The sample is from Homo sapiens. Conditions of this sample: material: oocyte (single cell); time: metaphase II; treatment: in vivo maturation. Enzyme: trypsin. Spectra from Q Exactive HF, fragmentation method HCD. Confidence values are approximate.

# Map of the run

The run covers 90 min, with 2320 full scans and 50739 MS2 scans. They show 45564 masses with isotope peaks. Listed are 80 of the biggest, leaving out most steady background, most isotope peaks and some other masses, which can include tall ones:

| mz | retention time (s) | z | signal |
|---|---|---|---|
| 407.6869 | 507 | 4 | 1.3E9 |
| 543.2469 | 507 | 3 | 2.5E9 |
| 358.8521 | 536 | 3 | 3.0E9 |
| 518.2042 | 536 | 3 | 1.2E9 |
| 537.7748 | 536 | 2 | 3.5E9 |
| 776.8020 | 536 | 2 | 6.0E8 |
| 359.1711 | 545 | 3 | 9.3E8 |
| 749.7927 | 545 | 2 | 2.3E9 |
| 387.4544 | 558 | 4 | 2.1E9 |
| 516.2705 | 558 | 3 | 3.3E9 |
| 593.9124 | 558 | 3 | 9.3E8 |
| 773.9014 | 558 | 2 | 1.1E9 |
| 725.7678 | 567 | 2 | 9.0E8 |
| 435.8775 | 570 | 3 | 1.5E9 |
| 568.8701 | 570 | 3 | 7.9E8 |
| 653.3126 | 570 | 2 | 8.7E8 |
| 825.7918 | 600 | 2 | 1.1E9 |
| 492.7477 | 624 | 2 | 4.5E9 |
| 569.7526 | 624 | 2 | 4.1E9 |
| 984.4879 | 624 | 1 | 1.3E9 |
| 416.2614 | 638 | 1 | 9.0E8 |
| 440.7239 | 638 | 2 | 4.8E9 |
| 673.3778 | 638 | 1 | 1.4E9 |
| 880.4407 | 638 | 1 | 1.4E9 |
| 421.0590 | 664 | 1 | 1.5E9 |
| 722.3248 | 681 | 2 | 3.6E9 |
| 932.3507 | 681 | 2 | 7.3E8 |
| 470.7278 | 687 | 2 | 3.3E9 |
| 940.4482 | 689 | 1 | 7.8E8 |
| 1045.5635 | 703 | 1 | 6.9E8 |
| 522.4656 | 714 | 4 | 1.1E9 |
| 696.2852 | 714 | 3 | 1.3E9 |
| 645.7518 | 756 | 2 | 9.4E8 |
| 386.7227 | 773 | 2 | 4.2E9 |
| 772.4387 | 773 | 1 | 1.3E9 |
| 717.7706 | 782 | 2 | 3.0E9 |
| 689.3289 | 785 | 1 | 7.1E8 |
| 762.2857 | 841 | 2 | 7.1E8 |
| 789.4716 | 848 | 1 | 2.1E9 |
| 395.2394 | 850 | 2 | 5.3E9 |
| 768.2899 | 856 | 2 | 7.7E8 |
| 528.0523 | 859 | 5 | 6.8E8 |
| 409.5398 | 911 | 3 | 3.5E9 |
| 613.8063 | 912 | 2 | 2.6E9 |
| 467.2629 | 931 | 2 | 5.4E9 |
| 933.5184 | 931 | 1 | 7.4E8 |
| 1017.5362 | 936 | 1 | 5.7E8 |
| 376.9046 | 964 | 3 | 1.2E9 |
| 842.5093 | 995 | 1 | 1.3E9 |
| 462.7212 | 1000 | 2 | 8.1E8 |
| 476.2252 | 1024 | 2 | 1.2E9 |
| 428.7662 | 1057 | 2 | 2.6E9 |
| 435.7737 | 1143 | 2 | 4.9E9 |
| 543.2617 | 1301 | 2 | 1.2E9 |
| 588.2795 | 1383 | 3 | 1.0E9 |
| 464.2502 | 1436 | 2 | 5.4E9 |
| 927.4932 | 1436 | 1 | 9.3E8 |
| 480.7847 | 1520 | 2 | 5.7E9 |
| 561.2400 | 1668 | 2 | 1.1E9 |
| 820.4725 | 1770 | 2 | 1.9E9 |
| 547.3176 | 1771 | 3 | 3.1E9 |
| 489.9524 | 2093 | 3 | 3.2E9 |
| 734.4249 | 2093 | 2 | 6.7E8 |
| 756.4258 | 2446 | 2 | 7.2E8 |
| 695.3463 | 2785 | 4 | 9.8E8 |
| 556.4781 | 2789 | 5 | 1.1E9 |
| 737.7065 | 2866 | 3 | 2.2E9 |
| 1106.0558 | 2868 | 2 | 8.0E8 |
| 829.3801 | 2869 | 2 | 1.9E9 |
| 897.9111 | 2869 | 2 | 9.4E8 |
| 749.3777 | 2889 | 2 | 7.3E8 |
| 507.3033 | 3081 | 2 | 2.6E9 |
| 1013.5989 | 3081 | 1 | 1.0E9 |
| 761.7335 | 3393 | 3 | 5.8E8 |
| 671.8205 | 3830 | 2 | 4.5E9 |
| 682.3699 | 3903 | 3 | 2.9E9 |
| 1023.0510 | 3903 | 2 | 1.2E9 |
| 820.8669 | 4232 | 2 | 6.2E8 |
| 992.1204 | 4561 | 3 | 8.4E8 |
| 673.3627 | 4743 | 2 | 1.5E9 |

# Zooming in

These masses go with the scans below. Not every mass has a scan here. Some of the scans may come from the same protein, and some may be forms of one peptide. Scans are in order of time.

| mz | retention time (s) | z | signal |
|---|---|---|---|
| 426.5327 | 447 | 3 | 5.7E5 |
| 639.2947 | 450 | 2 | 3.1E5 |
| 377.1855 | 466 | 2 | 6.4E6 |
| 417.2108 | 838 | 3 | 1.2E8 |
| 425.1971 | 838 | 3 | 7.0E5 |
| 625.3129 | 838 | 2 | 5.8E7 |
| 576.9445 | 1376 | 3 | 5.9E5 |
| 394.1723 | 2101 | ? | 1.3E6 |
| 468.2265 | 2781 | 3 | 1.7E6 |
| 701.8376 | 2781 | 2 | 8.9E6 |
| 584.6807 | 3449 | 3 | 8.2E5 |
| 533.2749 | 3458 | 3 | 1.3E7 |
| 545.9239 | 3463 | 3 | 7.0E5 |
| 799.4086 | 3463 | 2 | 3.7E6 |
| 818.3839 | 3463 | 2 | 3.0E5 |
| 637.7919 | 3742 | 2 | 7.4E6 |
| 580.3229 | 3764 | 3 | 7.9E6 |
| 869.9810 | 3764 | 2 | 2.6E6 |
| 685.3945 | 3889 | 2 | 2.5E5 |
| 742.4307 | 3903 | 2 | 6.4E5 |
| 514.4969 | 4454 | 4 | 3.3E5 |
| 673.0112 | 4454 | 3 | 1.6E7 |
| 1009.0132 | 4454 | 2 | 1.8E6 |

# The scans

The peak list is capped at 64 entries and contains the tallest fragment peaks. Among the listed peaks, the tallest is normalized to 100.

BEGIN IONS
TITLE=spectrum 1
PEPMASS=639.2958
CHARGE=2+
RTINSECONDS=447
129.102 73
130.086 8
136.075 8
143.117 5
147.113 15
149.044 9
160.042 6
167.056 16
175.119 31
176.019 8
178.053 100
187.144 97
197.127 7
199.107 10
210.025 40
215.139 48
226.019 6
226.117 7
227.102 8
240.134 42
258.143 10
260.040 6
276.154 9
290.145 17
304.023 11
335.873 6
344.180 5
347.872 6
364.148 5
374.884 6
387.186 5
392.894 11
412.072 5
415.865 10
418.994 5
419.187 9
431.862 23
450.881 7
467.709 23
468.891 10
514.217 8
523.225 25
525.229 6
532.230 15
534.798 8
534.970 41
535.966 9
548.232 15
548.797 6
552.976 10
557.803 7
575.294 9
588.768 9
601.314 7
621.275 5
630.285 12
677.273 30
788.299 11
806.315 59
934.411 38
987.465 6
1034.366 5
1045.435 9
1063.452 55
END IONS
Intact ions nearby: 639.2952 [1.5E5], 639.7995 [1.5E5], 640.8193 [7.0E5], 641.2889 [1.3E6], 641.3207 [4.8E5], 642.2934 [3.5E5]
Rank 1: TLEKEEEEDR
Certainty: 0.99
From: NACHT, LRR and PYD domains-containing protein 2 (NLRP2, Q9NX02)
Interpreted peaks: 187.14 a2 | 806.32 y6 | 1063.45 y8 | 215.14 b2 | 240.13 internal-EK-H2O | 934.41 y7 | 175.12 y1 | 677.27 y5 | 523.23 y8-H2O++ | 467.71 y7++ | 290.15 y2 | 548.23 y4 | 532.23 y8++ | 630.29 precursor-H2O++ | 788.30 y6-H2O | 258.14 internal-EK | 588.77 y9++ | 1045.44 y8-H2O | 419.19 y3 | 197.13 b2-H2O | 601.31 b5 | 387.19 internal-EKE | 344.18 b3

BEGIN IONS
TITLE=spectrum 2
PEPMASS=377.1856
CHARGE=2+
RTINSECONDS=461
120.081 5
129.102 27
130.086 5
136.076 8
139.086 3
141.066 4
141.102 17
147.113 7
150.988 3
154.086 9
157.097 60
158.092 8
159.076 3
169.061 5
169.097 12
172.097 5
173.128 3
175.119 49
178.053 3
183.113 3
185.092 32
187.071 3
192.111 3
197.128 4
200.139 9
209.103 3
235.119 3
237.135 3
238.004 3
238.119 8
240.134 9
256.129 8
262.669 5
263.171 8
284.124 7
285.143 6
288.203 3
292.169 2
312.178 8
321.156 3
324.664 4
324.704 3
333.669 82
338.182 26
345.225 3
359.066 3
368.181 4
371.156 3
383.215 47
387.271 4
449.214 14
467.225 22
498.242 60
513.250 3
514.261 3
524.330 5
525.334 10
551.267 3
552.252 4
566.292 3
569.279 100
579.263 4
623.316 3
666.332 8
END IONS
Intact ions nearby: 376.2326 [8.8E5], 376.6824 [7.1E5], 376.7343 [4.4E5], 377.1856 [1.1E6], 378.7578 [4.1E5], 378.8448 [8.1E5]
Rank 1: SPADAHR
Certainty: 0.99
From: NACHT, LRR and PYD domains-containing protein 2 (NLRP2, Q9NX02)
Interpreted peaks: 569.28 y5 | 333.67 y6++ | 157.10 a2 | 498.24 y4 | 175.12 y1 | 383.22 y3 | 185.09 b2 | 141.10 internal-PA-CO | 169.10 internal-PA | 312.18 y2 | 666.33 y6 | 238.12 b3-H2O | 256.13 b3 | 158.09 y1-NH3 | 284.12 internal-PAD | 285.14 y5++ | 324.66 y6-H2O++ | 552.25 y5-NH3 | 368.18 precursor-H2O++ | 187.07 internal-AD | 551.27 y5-H2O | 371.16 b4 | 209.10 internal-AH | 159.08 internal-AD-CO

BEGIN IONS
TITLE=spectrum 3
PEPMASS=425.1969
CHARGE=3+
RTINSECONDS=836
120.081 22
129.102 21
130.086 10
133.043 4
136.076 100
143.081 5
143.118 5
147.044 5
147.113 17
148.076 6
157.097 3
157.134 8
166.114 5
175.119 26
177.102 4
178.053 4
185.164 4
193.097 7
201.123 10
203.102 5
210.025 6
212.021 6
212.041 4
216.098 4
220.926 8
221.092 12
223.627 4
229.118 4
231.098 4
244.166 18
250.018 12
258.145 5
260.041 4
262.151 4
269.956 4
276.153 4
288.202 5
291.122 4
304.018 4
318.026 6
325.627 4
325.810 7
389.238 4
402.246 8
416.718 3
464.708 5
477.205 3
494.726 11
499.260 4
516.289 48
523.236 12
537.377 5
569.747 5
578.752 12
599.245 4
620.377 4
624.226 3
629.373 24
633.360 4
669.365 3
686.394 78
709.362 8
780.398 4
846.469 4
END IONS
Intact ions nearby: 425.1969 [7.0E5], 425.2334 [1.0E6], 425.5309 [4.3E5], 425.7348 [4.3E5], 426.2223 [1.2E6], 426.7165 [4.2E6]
Rank 1: VEGFLEEDRR + an aluminium ion in place of three protons (+23.958 Da) (site open)
Certainty: 0.90
From: NACHT, LRR and PYD domains-containing protein 2 (NLRP2, Q9NX02) (or a close relative)
Interpreted peaks: 175.12 y1 | 120.08 immonium F | 523.24 y8++ | 578.75 y9-H2O++ | 494.73 y7++ | 201.12 a2 | 166.11 y2++ | 258.15 a3 | 291.12 y4-H2O++ | 223.63 y3++ | 599.25 y4 | 229.12 b2

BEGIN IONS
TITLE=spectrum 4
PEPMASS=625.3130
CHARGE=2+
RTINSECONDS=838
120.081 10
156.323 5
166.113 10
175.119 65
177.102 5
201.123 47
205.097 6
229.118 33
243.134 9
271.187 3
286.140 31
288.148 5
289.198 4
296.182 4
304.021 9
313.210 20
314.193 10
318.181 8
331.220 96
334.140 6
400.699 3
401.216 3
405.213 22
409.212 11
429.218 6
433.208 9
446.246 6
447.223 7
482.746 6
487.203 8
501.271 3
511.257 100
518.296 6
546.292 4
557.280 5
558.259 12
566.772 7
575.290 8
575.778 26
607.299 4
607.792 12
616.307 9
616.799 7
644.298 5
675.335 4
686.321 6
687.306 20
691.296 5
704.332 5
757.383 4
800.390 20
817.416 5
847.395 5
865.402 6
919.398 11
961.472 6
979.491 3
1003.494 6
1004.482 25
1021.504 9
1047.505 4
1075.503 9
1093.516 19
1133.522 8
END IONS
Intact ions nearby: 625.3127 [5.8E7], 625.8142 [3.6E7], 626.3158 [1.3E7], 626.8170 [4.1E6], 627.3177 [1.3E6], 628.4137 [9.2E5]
Compared with scan 3, the neutral mass is about 23.96 Da lighter. Shared peaks include that scan's b2 and y1. Shifted by that mass, divided by the ion's charge: scan 3's y4 to 575.29, y7++ to 482.75, y8++ to 511.26.
Rank 1: VEGFLEEDRR
Certainty: 0.99
From: NACHT, LRR and PYD domains-containing protein 2 (NLRP2, Q9NX02) (or a close relative)
Interpreted peaks: 511.26 y8++ | 331.22 y2 | 175.12 y1 | 201.12 a2 | 229.12 b2 | 286.14 b3 | 575.78 y9++ | 1004.48 y8-NH3 | 405.21 a4 | 687.31 y5-NH3 | 800.39 y6-NH3 | 313.21 y2-H2O | 558.26 y4-NH3 | 919.40 b8 | 409.21 y6++ | 314.19 y2-NH3 | 120.08 immonium F | 433.21 b4 | 1075.50 b9 | 616.31 precursor-H2O++ | 1021.50 y8 | 243.13 internal-LE | 487.20 internal-LEED | 1133.52 y9-NH3 | 575.29 y4 | 318.18 internal-GFL | 447.22 internal-EGFL | 616.80 precursor-NH3++ | 566.77 y9-H2O++ | 482.75 y7++ | 1003.49 y8-H2O | 686.32 y5-H2O | 334.14 internal-EGF | 205.10 internal-GF | 446.25 y3 | 429.22 y3-NH3 | 518.30 a5 | 557.28 y4-H2O | 704.33 y5 | 817.42 y6 | 177.10 internal-GF-CO | 546.29 b5 | 1047.51 a9 | 675.34 b6 | 400.70 y6-NH3++

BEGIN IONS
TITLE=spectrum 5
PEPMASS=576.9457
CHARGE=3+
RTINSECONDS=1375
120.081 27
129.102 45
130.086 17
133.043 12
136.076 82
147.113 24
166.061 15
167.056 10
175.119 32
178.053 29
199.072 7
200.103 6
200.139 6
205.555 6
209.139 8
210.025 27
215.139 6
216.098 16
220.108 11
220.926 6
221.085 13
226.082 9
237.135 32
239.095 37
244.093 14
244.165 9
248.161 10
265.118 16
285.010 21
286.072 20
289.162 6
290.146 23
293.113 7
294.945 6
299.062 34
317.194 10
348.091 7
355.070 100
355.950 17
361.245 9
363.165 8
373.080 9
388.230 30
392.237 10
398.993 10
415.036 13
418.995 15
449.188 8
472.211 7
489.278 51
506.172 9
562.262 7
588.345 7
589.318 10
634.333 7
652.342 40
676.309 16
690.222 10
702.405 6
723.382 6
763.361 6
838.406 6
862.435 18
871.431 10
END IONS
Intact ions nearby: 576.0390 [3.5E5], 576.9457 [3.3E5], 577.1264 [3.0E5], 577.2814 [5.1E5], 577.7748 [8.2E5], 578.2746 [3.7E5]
Rank 1: NEYKELNDAYTAAAR
Certainty: 0.99
From: NACHT, LRR and PYD domains-containing protein 9 (NLRP9, Q7RTR0)
Interpreted peaks: 136.08 immonium Y | 489.28 y5 | 652.34 y6 | 175.12 y1 | 388.23 y4 | 216.10 a2 | 244.09 b2 | 317.19 y3 | 226.08 b2-H2O | 634.33 y6-H2O | 723.38 y7 | 838.41 y8

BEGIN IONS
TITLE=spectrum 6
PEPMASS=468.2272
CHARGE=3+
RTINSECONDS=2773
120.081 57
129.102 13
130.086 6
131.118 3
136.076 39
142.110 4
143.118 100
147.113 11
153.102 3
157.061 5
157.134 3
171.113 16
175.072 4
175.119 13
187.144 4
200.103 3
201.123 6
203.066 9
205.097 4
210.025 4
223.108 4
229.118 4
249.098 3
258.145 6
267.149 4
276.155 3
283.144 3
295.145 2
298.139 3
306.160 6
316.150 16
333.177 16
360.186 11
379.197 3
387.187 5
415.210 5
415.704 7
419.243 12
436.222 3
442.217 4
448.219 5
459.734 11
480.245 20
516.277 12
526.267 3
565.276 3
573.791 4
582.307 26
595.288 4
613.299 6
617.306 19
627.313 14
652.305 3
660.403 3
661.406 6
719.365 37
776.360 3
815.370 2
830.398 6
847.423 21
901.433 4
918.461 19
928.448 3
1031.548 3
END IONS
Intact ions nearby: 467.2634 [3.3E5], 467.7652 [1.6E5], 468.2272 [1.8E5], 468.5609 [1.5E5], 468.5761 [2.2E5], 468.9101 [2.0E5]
Rank 1: KSYFSYFFGEK
Certainty: 0.99
From: NACHT, LRR and PYD domains-containing protein 9 (NLRP9, Q7RTR0)
Interpreted peaks: 120.08 immonium F | 136.08 immonium Y | 480.25 y4 | 316.15 y3-NH3 | 333.18 y3 | 627.31 y5 | 129.10 y1-H2O | 147.11 y1 | 130.09 y1-NH3 | 258.15 y2-H2O | 613.30 b5 | 595.29 b5-H2O | 276.16 y2 | 776.36 b6 | 379.20 b3 | 526.27 b4
Apparently also in the isolation window: GISDLAQHYLMR (3+), giving 171.11 b2 | 175.12 y1 | 306.16 y2 | 419.24 y3 | 582.31 y4 | 719.37 y5 | 847.42 y6 | 918.46 y7 | 1031.55 y8

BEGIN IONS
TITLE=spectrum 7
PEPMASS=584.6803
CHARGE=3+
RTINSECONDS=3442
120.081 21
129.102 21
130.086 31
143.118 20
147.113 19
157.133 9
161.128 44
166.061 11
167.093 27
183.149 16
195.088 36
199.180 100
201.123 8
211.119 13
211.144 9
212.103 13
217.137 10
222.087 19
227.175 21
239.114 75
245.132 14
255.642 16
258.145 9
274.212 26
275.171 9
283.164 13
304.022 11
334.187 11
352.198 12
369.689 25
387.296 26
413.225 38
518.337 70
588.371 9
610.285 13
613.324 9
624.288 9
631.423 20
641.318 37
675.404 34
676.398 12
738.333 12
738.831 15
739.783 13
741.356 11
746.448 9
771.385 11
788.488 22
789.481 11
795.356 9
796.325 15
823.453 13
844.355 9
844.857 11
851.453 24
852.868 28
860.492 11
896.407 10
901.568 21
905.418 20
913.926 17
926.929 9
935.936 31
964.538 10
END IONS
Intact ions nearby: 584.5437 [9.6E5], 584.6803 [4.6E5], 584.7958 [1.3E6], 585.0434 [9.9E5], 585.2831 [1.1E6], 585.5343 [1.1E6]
Rank 1: QRQPMPIILSSLLQK
Certainty: 0.99
From: NACHT, LRR and PYD domains-containing protein 9 (NLRP9, Q7RTR0)
Interpreted peaks: 413.23 b3 | 641.32 b5 | 675.40 y6 | 130.09 y1-NH3 | 369.69 b6++ | 851.45 b7 | 788.49 y7 | 901.57 y8 | 129.10 y1-H2O | 147.11 y1 | 255.64 b4++ | 964.54 b8 | 275.17 y2 | 613.32 a5 | 588.37 y5 | 624.29 b5-NH3 | 258.15 y2-NH3

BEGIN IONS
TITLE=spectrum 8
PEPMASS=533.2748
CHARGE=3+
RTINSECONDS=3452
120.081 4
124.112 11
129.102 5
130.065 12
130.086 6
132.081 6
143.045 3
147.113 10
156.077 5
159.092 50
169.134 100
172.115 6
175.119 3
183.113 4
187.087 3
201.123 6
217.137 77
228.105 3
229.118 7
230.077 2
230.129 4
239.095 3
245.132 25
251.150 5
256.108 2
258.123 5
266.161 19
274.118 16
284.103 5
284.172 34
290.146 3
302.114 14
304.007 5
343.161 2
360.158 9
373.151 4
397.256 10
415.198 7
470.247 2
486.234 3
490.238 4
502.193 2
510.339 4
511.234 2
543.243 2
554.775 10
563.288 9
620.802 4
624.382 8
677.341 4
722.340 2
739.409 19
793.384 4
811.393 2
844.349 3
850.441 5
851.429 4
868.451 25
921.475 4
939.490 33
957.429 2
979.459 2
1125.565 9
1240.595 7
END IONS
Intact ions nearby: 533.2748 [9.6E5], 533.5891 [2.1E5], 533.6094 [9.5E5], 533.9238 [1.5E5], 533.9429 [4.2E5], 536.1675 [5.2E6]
Rank 1: LMLDWAEDNLIHK
Certainty: 0.99
From: NACHT, LRR and PYD domains-containing protein 2 (NLRP2, Q9NX02)
Interpreted peaks: 217.14 a2 | 159.09 immonium W | 284.17 y2 | 939.49 y8 | 868.45 y7 | 245.13 b2 | 739.41 y6 | 266.16 y2-H2O | 274.12 internal-DW-CO | 302.11 internal-DW | 147.11 y1 | 554.78 y9-NH3++ | 397.26 y3 | 1125.57 y9 | 563.29 y9++ | 360.16 internal-MLD | 624.38 y5 | 1240.60 y10 | 229.12 internal-LD | 415.20 internal-LDW | 130.09 y1-NH3 | 201.12 internal-LD-CO | 258.12 internal-WA | 129.10 y1-H2O | 850.44 y7-H2O | 251.15 internal-IH | 373.15 internal-DWA | 510.34 y4 | 677.34 y11++ | 230.13 internal-WA-CO | 620.80 y10++ | 851.43 y7-NH3 | 921.48 y8-H2O | 486.23 internal-LDWA | 343.16 internal-DNL | 470.25 y8++ | 502.19 internal-DWAE | 230.08 internal-DN

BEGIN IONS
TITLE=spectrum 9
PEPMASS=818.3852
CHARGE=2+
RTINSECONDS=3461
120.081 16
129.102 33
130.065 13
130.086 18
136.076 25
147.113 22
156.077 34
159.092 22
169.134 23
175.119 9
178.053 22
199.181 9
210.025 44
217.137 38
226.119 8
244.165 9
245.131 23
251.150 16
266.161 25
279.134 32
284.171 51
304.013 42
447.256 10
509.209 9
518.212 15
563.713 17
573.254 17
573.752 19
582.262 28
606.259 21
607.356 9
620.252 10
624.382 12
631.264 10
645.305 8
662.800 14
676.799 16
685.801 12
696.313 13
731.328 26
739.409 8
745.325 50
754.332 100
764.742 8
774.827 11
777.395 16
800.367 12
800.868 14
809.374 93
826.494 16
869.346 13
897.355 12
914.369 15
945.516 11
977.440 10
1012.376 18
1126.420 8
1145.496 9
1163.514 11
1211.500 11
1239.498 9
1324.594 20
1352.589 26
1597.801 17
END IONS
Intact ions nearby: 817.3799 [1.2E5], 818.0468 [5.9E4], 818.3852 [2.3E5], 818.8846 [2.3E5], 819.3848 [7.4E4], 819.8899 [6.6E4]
Relative to scan 8, this peptide measures about 37.95 Da heavier. Recurring here: that scan's b2, y1, y2, y5 and y6. Moved by the same mass, divided by the ion's charge: scan 8's y8 to 977.44, y9 to 1163.51, y9++ to 582.26, y11++ to 696.31.
Rank 1: LMLDWAEDNLIHK plus a potassium ion in place of a proton (+37.956 Da), site not determined
Certainty: 0.90
From: NACHT, LRR and PYD domains-containing protein 2 (NLRP2, Q9NX02)
Interpreted peaks: 809.37 precursor-H2O++ | 284.17 y2 | 745.33 b12++ | 217.14 a2 | 129.10 y1-H2O | 582.26 y9++ | 1352.59 b11 | 266.16 y2-H2O | 245.13 b2 | 147.11 y1 | 159.09 immonium W | 1324.59 a11 | 573.75 y9-NH3++ | 1012.38 b8 | 130.09 y1-NH3 | 573.25 y9-H2O++ | 251.15 internal-IH | 696.31 y11++ | 897.36 b7 | 624.38 y5 | 1163.51 y9 | 977.44 y8 | 631.26 y10-NH3++ | 1145.50 y9-H2O | 1239.50 b10 | 607.36 y5-NH3 | 1126.42 b9 | 739.41 y6

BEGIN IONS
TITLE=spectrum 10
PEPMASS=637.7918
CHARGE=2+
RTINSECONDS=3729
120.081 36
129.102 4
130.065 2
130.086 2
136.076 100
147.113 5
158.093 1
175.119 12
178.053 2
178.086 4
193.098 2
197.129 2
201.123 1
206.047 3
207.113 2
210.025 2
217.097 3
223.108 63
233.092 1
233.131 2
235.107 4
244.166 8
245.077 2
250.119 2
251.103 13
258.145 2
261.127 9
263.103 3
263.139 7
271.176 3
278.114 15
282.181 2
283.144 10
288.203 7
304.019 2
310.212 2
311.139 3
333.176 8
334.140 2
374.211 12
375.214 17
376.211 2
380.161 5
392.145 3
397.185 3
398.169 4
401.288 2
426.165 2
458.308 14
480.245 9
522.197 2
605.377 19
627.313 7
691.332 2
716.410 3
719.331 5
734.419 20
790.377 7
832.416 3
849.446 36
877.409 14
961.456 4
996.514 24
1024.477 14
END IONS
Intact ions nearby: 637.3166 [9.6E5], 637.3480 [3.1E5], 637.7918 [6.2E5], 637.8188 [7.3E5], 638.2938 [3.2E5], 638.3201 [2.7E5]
Against scan 6, the neutral mass is about 128.09 Da lighter. Shared peaks include that scan's y1, y3, y4 and y5. Shifted by that mass: scan 6's b3 to 251.10 (b2 here), b4 to 398.17 (b3 here).
Rank 1: SYFSYFFGEK
Certainty: 0.99
From: NACHT, LRR and PYD domains-containing protein 9 (NLRP9, Q7RTR0)
Interpreted peaks: 136.08 immonium Y | 223.11 a2 | 120.08 immonium F | 1024.48 y8 | 877.41 y7 | 251.10 b2 | 283.14 internal-YF-CO | 480.25 y4 | 333.18 y3 | 790.38 y6 | 627.31 y5 | 380.16 b3-H2O | 147.11 y1 | 129.10 y1-H2O | 235.11 internal-FS | 398.17 b3 | 311.14 internal-YF | 217.10 internal-FS-H2O | 207.11 internal-FS-CO | 334.14 internal-FGE | 258.15 y2-H2O | 130.09 y1-NH3 | 233.09 b2-H2O
Apparently also in the isolation window: GGYFDEFGIIR (2+), giving 175.12 y1 | 278.11 b3 | 288.20 y2 | 401.29 y3 | 458.31 y4 | 605.38 y5 | 734.42 y6 | 849.45 y7 | 996.51 y8

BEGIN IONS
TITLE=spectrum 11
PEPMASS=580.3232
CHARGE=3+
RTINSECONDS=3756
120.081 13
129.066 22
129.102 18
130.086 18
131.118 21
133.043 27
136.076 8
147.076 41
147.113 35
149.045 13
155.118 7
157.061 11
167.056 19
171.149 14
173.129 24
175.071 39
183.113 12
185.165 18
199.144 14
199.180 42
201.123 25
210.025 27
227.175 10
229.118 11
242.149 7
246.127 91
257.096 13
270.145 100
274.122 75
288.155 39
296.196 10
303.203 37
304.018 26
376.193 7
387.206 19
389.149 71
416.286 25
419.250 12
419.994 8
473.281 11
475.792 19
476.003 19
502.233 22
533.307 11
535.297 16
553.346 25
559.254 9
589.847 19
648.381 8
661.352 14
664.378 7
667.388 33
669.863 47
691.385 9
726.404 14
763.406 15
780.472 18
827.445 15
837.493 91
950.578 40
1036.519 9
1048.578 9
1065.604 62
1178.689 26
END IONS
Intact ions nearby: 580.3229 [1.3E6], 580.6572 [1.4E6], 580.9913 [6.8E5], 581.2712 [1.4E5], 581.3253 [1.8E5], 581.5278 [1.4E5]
Rank 1: SSLLC[+57.0215]LDLGLNHIGVK
Certainty: 0.99
From: NACHT, LRR and PYD domains-containing protein 2 (NLRP2, Q9NX02)
Interpreted peaks: 270.15 b3-H2O | 246.13 internal-LC[+57.0215]-CO | 837.49 y8 | 274.12 internal-LC[+57.0215] | 389.15 internal-C[+57.0215]LD | 1065.60 y10 | 669.86 y12++ | 199.18 internal-LL-CO | 147.08 a2 | 950.58 y9 | 175.07 b2 | 288.16 b3 | 303.20 y3 | 147.11 y1 | 667.39 y6 | 133.04 immonium C(cam) | 1178.69 y11 | 553.35 y5 | 416.29 y4 | 201.12 internal-SL | 173.13 internal-SL-CO | 502.23 internal-LC[+57.0215]LD | 589.85 y11++ | 475.79 y9++ | 387.21 internal-LLC[+57.0215] | 129.10 y1-H2O | 130.09 y1-NH3 | 780.47 y7 | 726.40 y13++ | 661.35 y12-NH3++ | 183.11 internal-SL-H2O | 419.25 y8++ | 533.31 y10++ | 157.06 b2-H2O | 229.12 internal-LD | 227.18 internal-LL | 1048.58 y10-NH3

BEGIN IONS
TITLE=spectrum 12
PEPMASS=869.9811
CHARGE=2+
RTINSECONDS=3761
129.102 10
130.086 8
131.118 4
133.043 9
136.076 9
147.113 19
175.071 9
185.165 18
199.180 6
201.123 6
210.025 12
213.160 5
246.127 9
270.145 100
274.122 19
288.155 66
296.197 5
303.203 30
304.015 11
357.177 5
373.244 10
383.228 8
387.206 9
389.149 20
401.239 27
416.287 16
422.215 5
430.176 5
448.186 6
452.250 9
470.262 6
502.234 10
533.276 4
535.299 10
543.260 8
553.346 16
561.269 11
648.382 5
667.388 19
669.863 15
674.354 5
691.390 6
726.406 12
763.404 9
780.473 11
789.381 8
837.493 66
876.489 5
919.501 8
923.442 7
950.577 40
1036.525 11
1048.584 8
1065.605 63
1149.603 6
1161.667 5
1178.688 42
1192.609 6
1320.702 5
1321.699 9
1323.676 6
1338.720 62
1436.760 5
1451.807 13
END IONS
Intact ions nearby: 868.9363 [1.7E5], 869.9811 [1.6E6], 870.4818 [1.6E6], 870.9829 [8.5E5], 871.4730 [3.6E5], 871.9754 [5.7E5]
The same neutral mass as scan 11, in a different charge state and at about the same time. Recurring here: that scan's y6, y7, y8, y9, y10, y11, y12++ and y13++.
Rank 1: SSLLC[+57.0215]LDLGLNHIGVK
Certainty: 0.99
From: NACHT, LRR and PYD domains-containing protein 2 (NLRP2, Q9NX02)
Interpreted peaks: 270.15 b3-H2O | 288.16 b3 | 837.49 y8 | 1065.61 y10 | 1338.72 y12 | 1178.69 y11 | 950.58 y9 | 303.20 y3 | 401.24 b4 | 389.15 internal-C[+57.0215]LD | 274.12 internal-LC[+57.0215] | 667.39 y6 | 147.11 y1 | 416.29 y4 | 553.35 y5 | 669.86 y12++ | 1451.81 y13 | 726.41 y13++ | 780.47 y7 | 561.27 b5 | 373.24 a4 | 502.23 internal-LC[+57.0215]LD | 129.10 y1-H2O | 246.13 internal-LC[+57.0215]-CO | 175.07 b2 | 1321.70 y12-NH3 | 387.21 internal-LLC[+57.0215] | 133.04 immonium C(cam) | 789.38 b7 | 1048.58 y10-NH3 | 130.09 y1-NH3 | 543.26 b5-H2O | 383.23 b4-H2O | 1323.68 b12 | 201.12 internal-SL | 1161.67 y11-NH3 | 1320.70 y12-H2O | 1436.76 b13 | 674.35 b6 | 422.22 internal-GLNH | 533.28 a5

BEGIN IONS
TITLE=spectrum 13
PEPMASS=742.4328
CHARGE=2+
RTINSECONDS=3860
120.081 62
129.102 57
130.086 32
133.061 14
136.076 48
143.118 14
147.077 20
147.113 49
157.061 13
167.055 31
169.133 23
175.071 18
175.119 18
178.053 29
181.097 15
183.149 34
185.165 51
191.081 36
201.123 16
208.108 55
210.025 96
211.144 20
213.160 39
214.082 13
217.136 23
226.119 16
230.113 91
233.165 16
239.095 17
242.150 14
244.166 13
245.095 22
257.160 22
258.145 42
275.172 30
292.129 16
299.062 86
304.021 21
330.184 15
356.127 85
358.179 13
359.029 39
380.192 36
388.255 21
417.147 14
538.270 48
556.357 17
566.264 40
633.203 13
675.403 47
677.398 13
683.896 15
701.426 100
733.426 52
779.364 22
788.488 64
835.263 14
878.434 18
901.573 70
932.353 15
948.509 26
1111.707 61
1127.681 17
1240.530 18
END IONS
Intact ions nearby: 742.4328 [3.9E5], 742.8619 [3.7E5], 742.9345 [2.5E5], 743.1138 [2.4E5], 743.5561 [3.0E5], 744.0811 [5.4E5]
Relative to scan 7, the neutral mass is about 268.17 Da lighter. Recurring here: that scan's y1, y2, y6, y7 and y8.
Rank 1: QPM[+15.9949]PIILSSLLQK
Certainty: 0.99
From: NACHT, LRR and PYD domains-containing protein 9 (NLRP9, Q7RTR0)
Interpreted peaks: 356.13 b3-NH3 | 901.57 y8 | 788.49 y7 | 1111.71 y10 | 129.10 y1-H2O | 208.11 b2-H2O | 733.43 precursor-H2O++ | 147.11 y1 | 675.40 y6 | 258.15 y2-NH3 | 566.26 b5-NH3 | 130.09 y1-NH3 | 275.17 y2 | 257.16 y2-H2O | 388.26 y3 | 556.36 y10++ | 226.12 b2 | 358.18 internal-M[+15.9949]PI

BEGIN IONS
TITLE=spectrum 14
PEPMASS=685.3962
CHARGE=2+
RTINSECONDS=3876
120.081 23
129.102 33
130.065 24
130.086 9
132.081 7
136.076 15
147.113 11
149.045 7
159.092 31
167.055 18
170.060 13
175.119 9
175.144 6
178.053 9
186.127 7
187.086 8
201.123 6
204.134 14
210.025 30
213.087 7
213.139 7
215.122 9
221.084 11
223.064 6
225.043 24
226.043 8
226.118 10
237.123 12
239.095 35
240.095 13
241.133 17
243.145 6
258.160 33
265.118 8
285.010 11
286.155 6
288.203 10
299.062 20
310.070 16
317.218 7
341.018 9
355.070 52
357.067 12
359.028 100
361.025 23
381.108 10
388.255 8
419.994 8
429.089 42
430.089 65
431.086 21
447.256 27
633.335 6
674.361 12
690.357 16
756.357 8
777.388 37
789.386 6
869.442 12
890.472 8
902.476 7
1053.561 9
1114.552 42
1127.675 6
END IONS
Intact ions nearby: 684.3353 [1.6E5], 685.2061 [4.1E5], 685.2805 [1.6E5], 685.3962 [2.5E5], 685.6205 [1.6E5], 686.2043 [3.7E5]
Rank 1: M[+15.9949]LPES[-18.0106]SLLIALGK
Certainty: 0.10
Not ruled out: M[+15.9949]LPESS[-18.0106]LLIALGK 0.10; M[+15.9949]LPE[-18.0106]SSLLIALGK 0.10
From: NACHT, LRR and PYD domains-containing protein 9 (NLRP9, Q7RTR0), if the peptide is right
Interpreted peaks (top candidate): 129.10 y1-H2O | 204.13 y2 | 869.44 b8 | 147.11 y1 | 130.09 y1-NH3 | 1053.56 b10 | 756.36 b7 | 388.26 y4 | 317.22 y3

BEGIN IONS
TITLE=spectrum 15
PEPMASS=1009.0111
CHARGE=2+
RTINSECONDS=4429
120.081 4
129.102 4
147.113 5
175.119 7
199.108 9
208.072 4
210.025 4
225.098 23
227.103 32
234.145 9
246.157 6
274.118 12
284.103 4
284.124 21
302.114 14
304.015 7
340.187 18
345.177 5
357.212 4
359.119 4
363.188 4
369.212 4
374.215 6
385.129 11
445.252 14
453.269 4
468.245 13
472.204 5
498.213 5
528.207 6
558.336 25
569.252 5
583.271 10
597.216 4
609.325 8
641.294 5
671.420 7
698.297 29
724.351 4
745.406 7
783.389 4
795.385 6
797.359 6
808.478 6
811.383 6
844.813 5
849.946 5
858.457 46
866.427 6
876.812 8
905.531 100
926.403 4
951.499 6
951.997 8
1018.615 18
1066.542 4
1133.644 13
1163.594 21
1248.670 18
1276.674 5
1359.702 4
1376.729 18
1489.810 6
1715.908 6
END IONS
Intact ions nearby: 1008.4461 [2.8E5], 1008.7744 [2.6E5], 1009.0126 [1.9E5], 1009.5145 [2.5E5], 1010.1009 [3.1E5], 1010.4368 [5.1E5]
Rank 1: DWPELQDDIPHILAQAR
Certainty: 0.99
From: NACHT, LRR and PYD domains-containing protein 2 (NLRP2, Q9NX02)
Interpreted peaks: 905.53 y8 | 858.46 y15++ | 227.10 internal-PE | 698.30 internal-PELQDD | 558.34 y5 | 340.19 internal-PEL | 1248.67 y11 | 1376.73 y12 | 1018.62 y9 | 445.25 y4 | 302.11 b2 | 1133.64 y10 | 468.25 internal-PELQ | 274.12 a2 | 583.27 internal-PELQD | 199.11 internal-PE-CO | 952.00 y16++ M+1 | 671.42 y6 | 745.41 y13++ | 175.12 y1 | 1489.81 y13 | 808.48 y7 | 374.22 y3 | 528.21 b4 | 246.16 y2 | 1715.91 y15 | 951.50 y16++ | 849.95 y15-NH3++ | 472.20 internal-LQDD | 641.29 b5 | 359.12 internal-QDD | 1359.70 y12-NH3 | 453.27 y8++ | 284.10 b2-H2O

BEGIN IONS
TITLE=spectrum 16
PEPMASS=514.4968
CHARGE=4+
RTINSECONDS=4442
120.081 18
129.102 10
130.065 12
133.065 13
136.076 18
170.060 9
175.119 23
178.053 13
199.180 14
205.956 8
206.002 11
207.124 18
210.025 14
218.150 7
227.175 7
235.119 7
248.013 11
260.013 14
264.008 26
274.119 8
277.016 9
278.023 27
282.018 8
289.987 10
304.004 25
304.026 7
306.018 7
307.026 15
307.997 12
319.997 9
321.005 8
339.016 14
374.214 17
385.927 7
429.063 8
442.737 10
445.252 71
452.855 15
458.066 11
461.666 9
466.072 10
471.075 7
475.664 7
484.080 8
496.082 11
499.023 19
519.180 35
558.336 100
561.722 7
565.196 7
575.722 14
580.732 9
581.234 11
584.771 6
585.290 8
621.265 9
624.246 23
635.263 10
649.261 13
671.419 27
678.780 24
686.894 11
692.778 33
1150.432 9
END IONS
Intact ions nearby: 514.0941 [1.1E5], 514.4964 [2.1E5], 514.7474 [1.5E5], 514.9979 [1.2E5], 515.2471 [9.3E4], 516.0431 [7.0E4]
Rank 1: DWPELQDDIPHILAQAR with a calcium ion in place of two protons (+37.947 Da) (unlocalised)
Certainty: 0.40
From: NACHT, LRR and PYD domains-containing protein 2 (NLRP2, Q9NX02), if the peptide is right
Interpreted peaks: 558.34 y5 | 445.25 y4 | 692.78 b11++ | 671.42 y6 | 175.12 y1 | 374.21 y3 | 1150.43 b9

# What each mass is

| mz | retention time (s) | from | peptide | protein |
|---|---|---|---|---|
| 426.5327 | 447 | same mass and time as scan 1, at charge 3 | TLEKEEEEDR | NLRP2 |
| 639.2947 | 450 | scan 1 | TLEKEEEEDR | NLRP2 |
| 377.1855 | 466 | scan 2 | SPADAHR | NLRP2 |
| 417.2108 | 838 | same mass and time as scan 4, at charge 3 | VEGFLEEDRR | NLRP2 (or a close relative) |
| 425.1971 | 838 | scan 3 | VEGFLEEDRR, carrying an aluminium ion in place of three protons (+23.958 Da) at an undetermined site | NLRP2 (or a close relative) |
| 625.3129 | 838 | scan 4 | VEGFLEEDRR | NLRP2 (or a close relative) |
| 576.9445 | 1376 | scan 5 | NEYKELNDAYTAAAR | NLRP9 |
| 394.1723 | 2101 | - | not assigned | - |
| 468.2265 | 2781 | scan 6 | KSYFSYFFGEK | NLRP9 |
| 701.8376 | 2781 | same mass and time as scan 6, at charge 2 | KSYFSYFFGEK | NLRP9 |
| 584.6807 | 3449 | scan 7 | QRQPMPIILSSLLQK | NLRP9 |
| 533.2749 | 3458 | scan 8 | LMLDWAEDNLIHK | NLRP2 |
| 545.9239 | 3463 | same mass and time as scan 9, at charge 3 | LMLDWAEDNLIHK with a potassium ion in place of a proton (+37.956 Da) (unlocalised) | NLRP2 |
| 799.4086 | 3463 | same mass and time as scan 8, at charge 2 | LMLDWAEDNLIHK | NLRP2 |
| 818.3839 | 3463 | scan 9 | LMLDWAEDNLIHK + a potassium ion in place of a proton (+37.956 Da) (site open) | NLRP2 |
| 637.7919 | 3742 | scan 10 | SYFSYFFGEK | NLRP9 |
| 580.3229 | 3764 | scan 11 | SSLLC[+57.0215]LDLGLNHIGVK | NLRP2 |
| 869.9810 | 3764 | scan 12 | SSLLC[+57.0215]LDLGLNHIGVK | NLRP2 |
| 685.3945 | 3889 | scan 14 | M[+15.9949]LPES[-18.0106]SLLIALGK (only a guess) | NLRP9, if the peptide is right |
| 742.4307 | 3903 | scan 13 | QPM[+15.9949]PIILSSLLQK | NLRP9 |
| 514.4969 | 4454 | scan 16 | DWPELQDDIPHILAQAR and a calcium ion in place of two protons (+37.947 Da), position not fixed by the fragments (only a guess) | NLRP2, if the peptide is right |
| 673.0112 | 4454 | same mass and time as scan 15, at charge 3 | DWPELQDDIPHILAQAR | NLRP2 |
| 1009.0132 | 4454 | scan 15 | DWPELQDDIPHILAQAR | NLRP2 |

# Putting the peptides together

- Scans 1, 2, 3, 4, 8, 9, 11, 12 and 15: 6 peptides of NACHT, LRR and PYD domains-containing protein 2 (NLRP2, Q9NX02). These scans cover residues 226-238, 265-281, 356-365, 516-525, 739-745 and 925-940 of its 1062 residues. 1 of the peptides could also come from a close relative. Scan 16 may belong here too.
- Scans 5, 6, 7, 10 and 13: 5 peptides of NACHT, LRR and PYD domains-containing protein 9 (NLRP9, Q7RTR0). These scans cover residues 130-144, 249-263 and 304-314 of its 991 residues. Scan 14 may belong here too.